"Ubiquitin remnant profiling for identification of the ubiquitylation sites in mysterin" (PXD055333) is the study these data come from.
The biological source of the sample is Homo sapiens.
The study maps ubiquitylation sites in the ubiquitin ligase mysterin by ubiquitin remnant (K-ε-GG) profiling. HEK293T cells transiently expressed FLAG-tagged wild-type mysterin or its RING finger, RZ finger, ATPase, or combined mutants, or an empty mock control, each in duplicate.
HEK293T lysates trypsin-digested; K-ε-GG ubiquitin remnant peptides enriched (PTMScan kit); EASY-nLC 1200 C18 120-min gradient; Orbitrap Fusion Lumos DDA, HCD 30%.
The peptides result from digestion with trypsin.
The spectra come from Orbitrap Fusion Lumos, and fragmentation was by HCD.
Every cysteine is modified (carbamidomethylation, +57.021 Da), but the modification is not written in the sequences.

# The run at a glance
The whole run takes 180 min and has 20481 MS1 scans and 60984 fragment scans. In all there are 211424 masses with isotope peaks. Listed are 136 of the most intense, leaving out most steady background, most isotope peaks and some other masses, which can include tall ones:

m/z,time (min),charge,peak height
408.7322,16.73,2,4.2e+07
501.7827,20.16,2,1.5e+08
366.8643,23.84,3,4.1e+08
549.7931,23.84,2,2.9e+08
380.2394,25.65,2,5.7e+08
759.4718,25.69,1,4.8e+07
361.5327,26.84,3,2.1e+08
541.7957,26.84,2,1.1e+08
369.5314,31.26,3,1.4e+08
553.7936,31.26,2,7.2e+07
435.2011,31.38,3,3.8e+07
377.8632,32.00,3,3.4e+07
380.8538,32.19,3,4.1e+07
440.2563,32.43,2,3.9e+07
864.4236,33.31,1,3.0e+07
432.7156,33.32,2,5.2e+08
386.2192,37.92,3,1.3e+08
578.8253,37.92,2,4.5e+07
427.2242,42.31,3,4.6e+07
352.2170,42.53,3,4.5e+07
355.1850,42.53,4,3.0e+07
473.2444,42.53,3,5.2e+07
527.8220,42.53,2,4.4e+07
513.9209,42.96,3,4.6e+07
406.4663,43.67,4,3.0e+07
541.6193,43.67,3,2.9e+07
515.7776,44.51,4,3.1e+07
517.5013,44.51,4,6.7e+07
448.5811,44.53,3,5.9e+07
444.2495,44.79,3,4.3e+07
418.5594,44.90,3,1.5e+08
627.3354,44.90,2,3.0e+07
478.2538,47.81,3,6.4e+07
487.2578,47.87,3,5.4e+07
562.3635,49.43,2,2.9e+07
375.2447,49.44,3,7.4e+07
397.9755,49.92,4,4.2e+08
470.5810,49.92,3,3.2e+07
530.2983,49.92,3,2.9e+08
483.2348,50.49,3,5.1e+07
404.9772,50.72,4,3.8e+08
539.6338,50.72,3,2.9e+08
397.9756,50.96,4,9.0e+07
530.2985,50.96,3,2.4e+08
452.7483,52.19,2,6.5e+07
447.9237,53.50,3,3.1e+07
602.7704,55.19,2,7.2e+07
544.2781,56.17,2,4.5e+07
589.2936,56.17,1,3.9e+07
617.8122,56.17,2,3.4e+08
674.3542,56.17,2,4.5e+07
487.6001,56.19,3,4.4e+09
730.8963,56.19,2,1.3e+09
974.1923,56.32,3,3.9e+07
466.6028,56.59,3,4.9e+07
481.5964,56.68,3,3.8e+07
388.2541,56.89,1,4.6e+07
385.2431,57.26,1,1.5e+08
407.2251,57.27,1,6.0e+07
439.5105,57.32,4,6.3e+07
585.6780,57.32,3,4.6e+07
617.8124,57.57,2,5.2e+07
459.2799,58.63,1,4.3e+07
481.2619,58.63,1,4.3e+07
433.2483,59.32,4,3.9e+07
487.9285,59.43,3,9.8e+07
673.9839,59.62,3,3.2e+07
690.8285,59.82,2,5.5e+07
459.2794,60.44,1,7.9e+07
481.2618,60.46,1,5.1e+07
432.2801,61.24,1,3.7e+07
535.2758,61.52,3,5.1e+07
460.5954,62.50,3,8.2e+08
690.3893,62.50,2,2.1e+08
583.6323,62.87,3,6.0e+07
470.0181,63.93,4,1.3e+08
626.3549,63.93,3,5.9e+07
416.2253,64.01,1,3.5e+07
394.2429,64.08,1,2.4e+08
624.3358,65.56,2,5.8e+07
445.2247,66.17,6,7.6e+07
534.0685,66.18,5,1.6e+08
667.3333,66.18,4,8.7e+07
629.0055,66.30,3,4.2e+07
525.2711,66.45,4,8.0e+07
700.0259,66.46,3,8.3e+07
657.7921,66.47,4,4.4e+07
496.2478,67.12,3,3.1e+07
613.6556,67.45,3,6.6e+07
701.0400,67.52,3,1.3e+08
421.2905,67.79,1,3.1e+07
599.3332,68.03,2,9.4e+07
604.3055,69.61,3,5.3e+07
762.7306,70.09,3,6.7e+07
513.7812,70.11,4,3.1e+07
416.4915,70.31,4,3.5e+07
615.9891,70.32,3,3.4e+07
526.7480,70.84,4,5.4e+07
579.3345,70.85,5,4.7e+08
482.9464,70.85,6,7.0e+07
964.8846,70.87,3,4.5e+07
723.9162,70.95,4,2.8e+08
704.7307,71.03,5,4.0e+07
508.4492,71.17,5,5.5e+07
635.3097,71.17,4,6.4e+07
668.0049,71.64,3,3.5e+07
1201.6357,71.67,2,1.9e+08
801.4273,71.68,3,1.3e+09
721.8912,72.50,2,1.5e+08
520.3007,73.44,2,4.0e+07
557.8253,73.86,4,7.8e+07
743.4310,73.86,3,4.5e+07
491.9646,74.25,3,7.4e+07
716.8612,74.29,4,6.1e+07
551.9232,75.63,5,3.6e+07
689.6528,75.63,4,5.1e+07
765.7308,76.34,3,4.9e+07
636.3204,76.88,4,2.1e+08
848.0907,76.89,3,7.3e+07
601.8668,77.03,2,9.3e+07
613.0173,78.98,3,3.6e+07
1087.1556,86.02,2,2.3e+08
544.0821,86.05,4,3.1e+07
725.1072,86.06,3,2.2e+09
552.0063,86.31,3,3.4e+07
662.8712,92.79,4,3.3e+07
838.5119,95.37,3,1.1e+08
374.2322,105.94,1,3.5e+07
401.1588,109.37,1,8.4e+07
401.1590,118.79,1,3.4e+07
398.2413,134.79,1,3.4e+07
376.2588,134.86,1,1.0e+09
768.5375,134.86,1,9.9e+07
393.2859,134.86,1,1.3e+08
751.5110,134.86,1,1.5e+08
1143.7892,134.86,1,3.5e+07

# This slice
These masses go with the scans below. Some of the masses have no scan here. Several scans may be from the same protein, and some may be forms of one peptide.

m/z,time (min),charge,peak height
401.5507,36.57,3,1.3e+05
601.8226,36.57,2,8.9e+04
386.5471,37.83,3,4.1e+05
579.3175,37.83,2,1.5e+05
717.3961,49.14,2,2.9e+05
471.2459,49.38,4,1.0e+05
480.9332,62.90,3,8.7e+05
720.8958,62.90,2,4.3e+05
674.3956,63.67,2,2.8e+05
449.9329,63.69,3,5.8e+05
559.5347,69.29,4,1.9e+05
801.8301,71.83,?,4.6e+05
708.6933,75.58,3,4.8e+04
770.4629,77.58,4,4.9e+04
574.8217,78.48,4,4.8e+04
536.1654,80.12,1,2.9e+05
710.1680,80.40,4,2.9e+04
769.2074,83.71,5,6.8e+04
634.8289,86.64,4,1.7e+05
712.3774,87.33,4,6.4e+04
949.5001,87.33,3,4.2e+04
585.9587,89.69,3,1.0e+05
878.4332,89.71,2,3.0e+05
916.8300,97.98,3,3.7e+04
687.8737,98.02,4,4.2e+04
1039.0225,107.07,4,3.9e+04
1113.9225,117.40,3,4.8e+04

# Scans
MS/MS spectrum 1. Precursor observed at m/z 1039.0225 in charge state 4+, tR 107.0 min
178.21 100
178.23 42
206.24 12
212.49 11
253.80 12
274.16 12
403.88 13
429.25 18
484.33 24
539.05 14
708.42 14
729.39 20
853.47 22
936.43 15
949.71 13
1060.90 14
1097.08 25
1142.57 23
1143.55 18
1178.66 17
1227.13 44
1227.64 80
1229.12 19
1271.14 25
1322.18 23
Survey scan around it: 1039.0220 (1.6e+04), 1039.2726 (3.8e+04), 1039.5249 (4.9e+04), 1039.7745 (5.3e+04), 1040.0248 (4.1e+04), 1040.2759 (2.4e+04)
Ions assigned: 484.33 y4, 708.42 y6 +SH, 853.47 y15++, 1097.08 y20++, 1227.13 y22++ +PY, 729.39 b6, 429.25 internal SVK(gg)
Proposed sequence: NSVK(gg)SVPVSAGGEGETSPYSLEASPLGQLMNMLSHPVIR
Assignment confidence: 60%
Not ruled out: anything else - 40%
From: E3 ubiquitin-protein ligase HUWE1 (HUWE1, Q7Z6Z7), if the peptide is right

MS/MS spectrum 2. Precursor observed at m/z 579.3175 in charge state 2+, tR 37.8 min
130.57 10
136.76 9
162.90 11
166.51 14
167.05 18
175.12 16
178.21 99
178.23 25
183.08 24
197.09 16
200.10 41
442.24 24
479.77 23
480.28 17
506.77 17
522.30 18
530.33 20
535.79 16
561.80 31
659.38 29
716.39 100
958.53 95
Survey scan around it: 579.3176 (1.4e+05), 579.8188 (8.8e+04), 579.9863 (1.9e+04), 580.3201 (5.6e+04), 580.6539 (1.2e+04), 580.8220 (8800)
Ions assigned: 175.12 y1 +R, 530.33 y4 +LLE, 716.39 y6 +GE, 958.53 y7 +K(gg), 479.77 y7++, 200.10 b2 +AQ, 442.24 b3 +K(gg), 183.08 b2-NH3
Proposed sequence: AQK(gg)GELLER
Assignment confidence: 99%
From: Centromere/kinetochore protein zw10 homolog (ZW10, O43264)

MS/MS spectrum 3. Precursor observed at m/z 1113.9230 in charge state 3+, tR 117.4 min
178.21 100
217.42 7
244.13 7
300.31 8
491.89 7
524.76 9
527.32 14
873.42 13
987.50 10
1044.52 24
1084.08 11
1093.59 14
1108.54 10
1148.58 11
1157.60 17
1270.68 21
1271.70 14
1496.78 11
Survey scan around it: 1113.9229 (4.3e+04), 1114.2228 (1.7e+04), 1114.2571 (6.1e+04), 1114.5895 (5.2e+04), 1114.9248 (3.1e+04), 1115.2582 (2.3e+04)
Ions assigned: 987.50 y9, 1044.52 y10 +G, 1157.60 y11 +I, 1270.68 y12 +I, 527.32 b5
Proposed sequence: VADKIQLINNMLDKVNEMIIGGGM(ox)AFTFLK
Assignment confidence: 60%
Not ruled out: anything else - 40%
From: Phosphoglycerate kinase 1 (PGK1, P00558), if the peptide is right

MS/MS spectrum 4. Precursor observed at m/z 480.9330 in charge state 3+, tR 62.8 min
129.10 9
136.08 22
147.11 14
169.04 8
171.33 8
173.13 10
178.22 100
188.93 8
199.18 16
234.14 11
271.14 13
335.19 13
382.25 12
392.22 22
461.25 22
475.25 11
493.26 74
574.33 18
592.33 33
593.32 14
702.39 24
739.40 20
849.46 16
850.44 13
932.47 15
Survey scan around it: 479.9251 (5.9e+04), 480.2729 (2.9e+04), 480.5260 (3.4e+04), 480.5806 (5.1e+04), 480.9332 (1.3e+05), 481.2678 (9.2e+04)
Ions assigned: 147.11 y1 +K, 234.14 y2 +S, 335.19 y3 +T, 392.22 y4 +G, 493.26 y5 +T, 592.33 y6 +V, 739.40 y7 +F, 461.25 b3 +AK(gg)F, 574.33 b4 +L, 702.39 b5 +Q, 849.46 b6 +F, 129.10 y1-H2O, 850.44 y8-NH3, 475.25 parent-NH3+++
Proposed sequence: AK(gg)FLQFVTGTSK
Assignment confidence: 99%
From: E3 ubiquitin-protein ligase HUWE1 (HUWE1, Q7Z6Z7)

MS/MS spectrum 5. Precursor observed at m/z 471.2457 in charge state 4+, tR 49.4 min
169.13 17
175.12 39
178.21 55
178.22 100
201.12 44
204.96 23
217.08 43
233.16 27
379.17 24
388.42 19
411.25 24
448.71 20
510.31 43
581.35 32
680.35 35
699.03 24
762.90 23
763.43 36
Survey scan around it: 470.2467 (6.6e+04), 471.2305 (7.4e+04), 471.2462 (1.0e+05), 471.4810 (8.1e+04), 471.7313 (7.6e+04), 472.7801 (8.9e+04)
Ions assigned: 175.12 y1 +R, 411.25 y3 +HV, 510.31 y4 +V, 581.35 y5 +A, 762.90 y12++, 201.12 a2
Proposed sequence: LDEGLRK(gg)EDMAVHVR
Assignment confidence: 90%
From: E3 ubiquitin-protein ligase HUWE1 (HUWE1, Q7Z6Z7)

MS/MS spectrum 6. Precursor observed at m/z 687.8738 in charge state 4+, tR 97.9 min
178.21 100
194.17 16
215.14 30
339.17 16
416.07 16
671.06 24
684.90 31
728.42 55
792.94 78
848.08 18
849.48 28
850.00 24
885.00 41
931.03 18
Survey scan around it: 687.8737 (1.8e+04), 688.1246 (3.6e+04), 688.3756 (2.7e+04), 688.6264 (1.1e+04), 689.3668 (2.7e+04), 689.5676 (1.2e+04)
Ions assigned: 684.90 y13++, 728.42 y14++ +S, 792.94 y15++ +E, 849.48 y16++ +L, 885.00 y17++ +A, 671.06 y18+++ +K(gg), 339.17 b3-H2O, 215.14 a2
Proposed sequence: ELNYFAK(gg)ALESPERPFLAILGGAK
Assignment confidence: 90%
From: Phosphoglycerate kinase 1 (PGK1, P00558)

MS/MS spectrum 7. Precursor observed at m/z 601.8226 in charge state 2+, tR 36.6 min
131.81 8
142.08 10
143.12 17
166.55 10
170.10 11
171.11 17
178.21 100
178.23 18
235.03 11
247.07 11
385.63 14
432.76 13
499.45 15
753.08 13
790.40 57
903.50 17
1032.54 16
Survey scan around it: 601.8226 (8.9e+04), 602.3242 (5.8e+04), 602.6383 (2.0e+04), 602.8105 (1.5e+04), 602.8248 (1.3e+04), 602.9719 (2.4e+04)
Ions assigned: 790.40 y6, 903.50 y7 +I, 1032.54 y8 +E, 171.11 b2 +AV, 143.12 a2
Proposed sequence: AVEIEEQTKR
Assignment confidence: 85%
Not ruled out: anything else - 15%
From: Prolactin (PRL, P01236)

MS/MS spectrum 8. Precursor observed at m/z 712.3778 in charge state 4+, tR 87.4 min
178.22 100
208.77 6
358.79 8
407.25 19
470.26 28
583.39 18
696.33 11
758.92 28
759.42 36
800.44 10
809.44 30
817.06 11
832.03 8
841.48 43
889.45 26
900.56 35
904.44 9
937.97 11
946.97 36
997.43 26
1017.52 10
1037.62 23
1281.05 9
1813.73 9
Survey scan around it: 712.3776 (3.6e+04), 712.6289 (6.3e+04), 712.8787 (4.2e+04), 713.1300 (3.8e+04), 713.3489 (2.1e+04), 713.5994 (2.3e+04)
Ions assigned: 583.39 y5, 900.56 y8 +GFL, 1037.62 y9 +H, 758.92 y14++, 809.44 y15++ +T, 889.45 y16++ +C, 946.97 y17++ +D, 841.48 b7, 800.44 y15-H2O++, 937.97 y17-H2O++, 759.42 y14++ M+1
Proposed sequence: TPK(gg)LSSIIDCTGTASYHGFLPVLVR
Assignment confidence: 90%
From: E3 ubiquitin-protein ligase HUWE1 (HUWE1, Q7Z6Z7)

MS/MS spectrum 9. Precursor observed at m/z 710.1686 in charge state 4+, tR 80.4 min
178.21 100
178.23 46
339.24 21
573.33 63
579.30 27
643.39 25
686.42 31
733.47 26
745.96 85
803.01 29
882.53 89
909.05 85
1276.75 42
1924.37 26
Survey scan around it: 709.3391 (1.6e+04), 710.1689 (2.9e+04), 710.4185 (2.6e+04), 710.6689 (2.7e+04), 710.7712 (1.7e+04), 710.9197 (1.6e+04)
Ions assigned: 573.33 y5, 686.42 y6 +I, 882.53 y8 +PV, 1276.75 y12, 909.05 y17++, 339.24 internal PLK
Proposed sequence: GPNAVQLVK(gg)TTPLKPSPLPVIPDTIK
Assignment confidence: 40%
Not ruled out: GPNAVQLVKTTPLK(gg)PSPLPVIPDTIK - 15%; anything else - 45%
Positional isomers that this scan does not fully resolve.
From: E3 ubiquitin-protein ligase HUWE1 (HUWE1, Q7Z6Z7), if the peptide is right

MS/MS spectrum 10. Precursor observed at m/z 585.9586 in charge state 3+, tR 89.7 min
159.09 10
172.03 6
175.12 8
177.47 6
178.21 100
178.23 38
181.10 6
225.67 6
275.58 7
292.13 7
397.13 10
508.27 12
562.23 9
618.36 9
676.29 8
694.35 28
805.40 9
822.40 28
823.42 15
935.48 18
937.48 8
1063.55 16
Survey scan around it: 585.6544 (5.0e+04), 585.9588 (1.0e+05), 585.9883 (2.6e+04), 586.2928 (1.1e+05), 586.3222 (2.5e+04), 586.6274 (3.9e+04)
Ions assigned: 175.12 y1 +R, 508.27 y3 +FW, 694.35 y4 +W, 822.40 y5 +Q, 935.48 y6 +I, 1063.55 y7 +Q, 292.13 b2 +YQ, 562.23 b5-H2O, 676.29 b6-NH3, 159.09 immonium W
Proposed sequence: YQSNSIQIQWFWR
Assignment confidence: 99%
From: E3 ubiquitin-protein ligase HUWE1 (HUWE1, Q7Z6Z7)

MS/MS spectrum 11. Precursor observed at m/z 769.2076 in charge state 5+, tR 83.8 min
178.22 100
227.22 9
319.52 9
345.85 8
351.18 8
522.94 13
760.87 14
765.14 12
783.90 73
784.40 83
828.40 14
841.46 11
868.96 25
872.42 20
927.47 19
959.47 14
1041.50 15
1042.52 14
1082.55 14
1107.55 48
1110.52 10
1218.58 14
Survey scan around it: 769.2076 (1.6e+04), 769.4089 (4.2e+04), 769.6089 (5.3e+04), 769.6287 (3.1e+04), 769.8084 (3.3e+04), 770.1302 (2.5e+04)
Ions assigned: 1107.55 y10, 783.90 y14++, 522.94 y14+++, 868.96 y16++ +GL, 828.40 b7, 927.47 b8 +V, 1041.50 b9 +N, 784.40 y14++ M+1
Proposed sequence: NIHYNSVVNPNK(gg)ATIGVGLGLPSFKPGFAEQSLMK
Assignment confidence: 60%
Not ruled out: anything else - 40%
From: OTU domain-containing protein 5 (OTUD5, Q96G74), if the peptide is right

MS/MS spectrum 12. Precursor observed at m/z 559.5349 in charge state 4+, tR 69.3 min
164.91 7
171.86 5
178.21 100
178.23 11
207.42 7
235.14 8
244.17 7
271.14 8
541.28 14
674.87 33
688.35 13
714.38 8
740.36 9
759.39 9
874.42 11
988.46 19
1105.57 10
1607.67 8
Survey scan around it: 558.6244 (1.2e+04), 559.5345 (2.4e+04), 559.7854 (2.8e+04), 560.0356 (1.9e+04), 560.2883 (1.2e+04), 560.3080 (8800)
Ions assigned: 541.28 y5, 688.35 y6 +F, 759.39 y7 +A, 874.42 y8 +D, 988.46 y9 +N, 244.17 a3
Proposed sequence: ASLSK(gg)LGDVYVNDAFGTAHR
Assignment confidence: 90%
From: Phosphoglycerate kinase 1 (PGK1, P00558) (or a close relative)

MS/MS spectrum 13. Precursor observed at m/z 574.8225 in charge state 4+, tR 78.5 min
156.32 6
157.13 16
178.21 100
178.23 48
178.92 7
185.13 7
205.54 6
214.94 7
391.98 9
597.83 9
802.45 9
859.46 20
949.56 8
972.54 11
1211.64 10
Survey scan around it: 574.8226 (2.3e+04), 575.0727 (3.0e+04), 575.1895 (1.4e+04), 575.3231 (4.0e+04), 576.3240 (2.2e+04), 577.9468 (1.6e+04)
Ions assigned: 802.45 y7, 859.46 y8 +G, 972.54 y9 +L, 185.13 b2 +AL, 1211.64 b11, 157.13 a2
Proposed sequence: ALESPERPFLAILGGAK(gg)VADK
Assignment confidence: 85%
Not ruled out: anything else - 15%
From: Phosphoglycerate kinase 1 (PGK1, P00558)

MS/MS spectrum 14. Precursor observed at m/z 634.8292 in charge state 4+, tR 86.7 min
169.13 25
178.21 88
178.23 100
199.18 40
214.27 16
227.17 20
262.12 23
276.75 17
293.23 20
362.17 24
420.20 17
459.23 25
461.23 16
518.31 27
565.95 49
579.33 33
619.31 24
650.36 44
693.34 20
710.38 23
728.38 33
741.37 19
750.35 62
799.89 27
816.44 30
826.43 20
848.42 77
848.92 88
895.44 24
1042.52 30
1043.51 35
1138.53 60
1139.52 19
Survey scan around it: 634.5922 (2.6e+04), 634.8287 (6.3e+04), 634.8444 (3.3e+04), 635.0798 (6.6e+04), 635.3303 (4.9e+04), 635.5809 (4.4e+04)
Ions assigned: 461.23 y4, 362.17 y6++ +FD, 1138.53 y10, 619.31 y11++ +V, 750.35 y13++ +DF, 799.89 y14++ +V, 848.42 y15++ +P, 565.95 y15+++, 728.38 b6, 710.38 b6-H2O, 848.92 y15++ M+1
Proposed sequence: N(deam)GVK(gg)ITLPVDFVTADKFDENAK
Assignment confidence: 85%
Not ruled out: anything else - 15%
From: Phosphoglycerate kinase 1 (PGK1, P00558)

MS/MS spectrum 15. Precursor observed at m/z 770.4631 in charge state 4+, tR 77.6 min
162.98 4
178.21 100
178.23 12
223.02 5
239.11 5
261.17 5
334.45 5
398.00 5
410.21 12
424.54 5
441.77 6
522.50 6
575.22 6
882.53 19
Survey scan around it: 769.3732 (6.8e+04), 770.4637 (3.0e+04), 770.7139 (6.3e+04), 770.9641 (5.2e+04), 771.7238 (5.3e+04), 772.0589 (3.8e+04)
Ions assigned: 882.53 y8, 441.77 y8++
Proposed sequence: IK(gg)GPNAVQLVKTTPLKPSPLPVIPDTIK
Assignment confidence: 30%
Not ruled out: IKGPNAVQLVK(gg)TTPLKPSPLPVIPDTIK - 15%; IKGPNAVQLVKTTPLK(gg)PSPLPVIPDTIK - 15%; anything else - 40%
Positional isomers that this scan does not fully resolve.
From: E3 ubiquitin-protein ligase HUWE1 (HUWE1, Q7Z6Z7), if the peptide is right

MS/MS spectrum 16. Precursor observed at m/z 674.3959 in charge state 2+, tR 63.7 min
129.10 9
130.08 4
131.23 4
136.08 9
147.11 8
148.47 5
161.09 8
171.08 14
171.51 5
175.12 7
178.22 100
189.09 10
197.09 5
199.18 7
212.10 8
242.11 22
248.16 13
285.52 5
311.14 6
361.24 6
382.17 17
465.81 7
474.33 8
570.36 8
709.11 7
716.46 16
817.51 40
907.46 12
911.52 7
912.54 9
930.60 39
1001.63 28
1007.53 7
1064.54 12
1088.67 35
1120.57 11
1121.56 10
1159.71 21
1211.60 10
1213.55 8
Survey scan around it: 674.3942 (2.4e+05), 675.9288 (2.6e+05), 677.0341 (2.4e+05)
Ions assigned: 147.11 y1 +K, 248.16 y2 +T, 361.24 y3 +L, 474.33 y4 +L, 716.46 y5 +K(gg), 817.51 y6 +T, 930.60 y7 +L, 1001.63 y8 +A, 1088.67 y9 +S, 1159.71 y10 +A, 189.09 b2 +ST, 129.10 y1-H2O, 130.08 y1-NH3, 171.08 b2-H2O, 242.11 b3-H2O, 161.09 a2, 570.36 internal LTK(gg)L
Proposed sequence: STASALTK(gg)LLTK
Assignment confidence: 99%
From: E3 ubiquitin-protein ligase HUWE1 (HUWE1, Q7Z6Z7)

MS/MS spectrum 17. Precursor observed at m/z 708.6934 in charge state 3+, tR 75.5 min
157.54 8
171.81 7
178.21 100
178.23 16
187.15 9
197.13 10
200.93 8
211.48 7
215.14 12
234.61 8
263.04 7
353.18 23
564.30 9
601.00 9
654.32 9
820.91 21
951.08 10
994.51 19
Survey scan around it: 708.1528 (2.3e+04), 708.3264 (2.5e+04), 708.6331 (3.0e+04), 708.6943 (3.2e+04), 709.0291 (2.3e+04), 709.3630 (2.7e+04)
Ions assigned: 564.30 y5, 994.51 y8 +TSK(gg), 820.91 y14++, 654.32 y11-H2O++, 353.18 b3-H2O, 215.14 a2
Proposed sequence: ELQLPSMSMLTSK(gg)TSTQK
Assignment confidence: 60%
Not ruled out: anything else - 40%
From: E3 ubiquitin-protein ligase HUWE1 (HUWE1, Q7Z6Z7), if the peptide is right

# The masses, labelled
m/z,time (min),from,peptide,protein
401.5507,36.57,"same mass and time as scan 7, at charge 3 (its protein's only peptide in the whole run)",AVEIEEQTKR,PRL (rests on one peptide)
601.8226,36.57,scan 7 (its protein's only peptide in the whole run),AVEIEEQTKR,PRL (rests on one peptide)
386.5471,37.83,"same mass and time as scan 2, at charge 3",AQK(gg)GELLER,ZW10
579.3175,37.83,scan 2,AQK(gg)GELLER,ZW10
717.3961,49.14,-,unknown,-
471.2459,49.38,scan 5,LDEGLRK(gg)EDMAVHVR,HUWE1
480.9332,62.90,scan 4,AK(gg)FLQFVTGTSK,HUWE1
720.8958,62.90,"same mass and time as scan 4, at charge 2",AK(gg)FLQFVTGTSK,HUWE1
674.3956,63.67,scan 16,STASALTK(gg)LLTK,HUWE1
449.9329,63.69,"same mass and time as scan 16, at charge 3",STASALTK(gg)LLTK,HUWE1
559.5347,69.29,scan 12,ASLSK(gg)LGDVYVNDAFGTAHR,PGK1 (or a close relative)
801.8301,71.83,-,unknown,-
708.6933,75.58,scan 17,ELQLPSMSMLTSK(gg)TSTQK (uncertain),"HUWE1, if the peptide is right"
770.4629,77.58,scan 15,IK(gg)GPNAVQLVKTTPLKPSPLPVIPDTIK (only a guess),"HUWE1, if the peptide is right"
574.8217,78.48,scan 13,ALESPERPFLAILGGAK(gg)VADK,PGK1
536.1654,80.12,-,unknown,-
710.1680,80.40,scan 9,GPNAVQLVK(gg)TTPLKPSPLPVIPDTIK (only a guess),"HUWE1, if the peptide is right"
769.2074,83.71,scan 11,NIHYNSVVNPNK(gg)ATIGVGLGLPSFKPGFAEQSLMK (uncertain),"OTUD5, if the peptide is right"
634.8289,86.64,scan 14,N(deam)GVK(gg)ITLPVDFVTADKFDENAK,PGK1
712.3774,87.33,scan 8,TPK(gg)LSSIIDCTGTASYHGFLPVLVR,HUWE1
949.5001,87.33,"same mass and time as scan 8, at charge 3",TPK(gg)LSSIIDCTGTASYHGFLPVLVR,HUWE1
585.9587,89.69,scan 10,YQSNSIQIQWFWR,HUWE1
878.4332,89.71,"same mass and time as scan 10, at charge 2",YQSNSIQIQWFWR,HUWE1
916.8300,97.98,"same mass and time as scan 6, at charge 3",ELNYFAK(gg)ALESPERPFLAILGGAK,PGK1
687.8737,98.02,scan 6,ELNYFAK(gg)ALESPERPFLAILGGAK,PGK1
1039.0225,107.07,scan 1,NSVK(gg)SVPVSAGGEGETSPYSLEASPLGQLMNMLSHPVIR (uncertain),"HUWE1, if the peptide is right"
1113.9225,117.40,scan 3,VADKIQLINNMLDKVNEMIIGGGM(ox)AFTFLK (uncertain),"PGK1, if the peptide is right"

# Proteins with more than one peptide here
- Scans 4, 5, 8, 10 and 16: 5 peptides of E3 ubiquitin-protein ligase HUWE1 (HUWE1, Q7Z6Z7). These scans cover residues 340-364, 1100-1111, 4008-4022, 4271-4283 and 4294-4305 of its 4374 residues. Scans 1, 9, 15 and 17 may belong here too.
- Scans 6, 12, 13 and 14: 4 peptides of Phosphoglycerate kinase 1 (PGK1, P00558). These scans cover residues 152-171, 193-220 and 276-297 of its 417 residues. 1 of the peptides could also come from a close relative. Scan 3 may belong here too.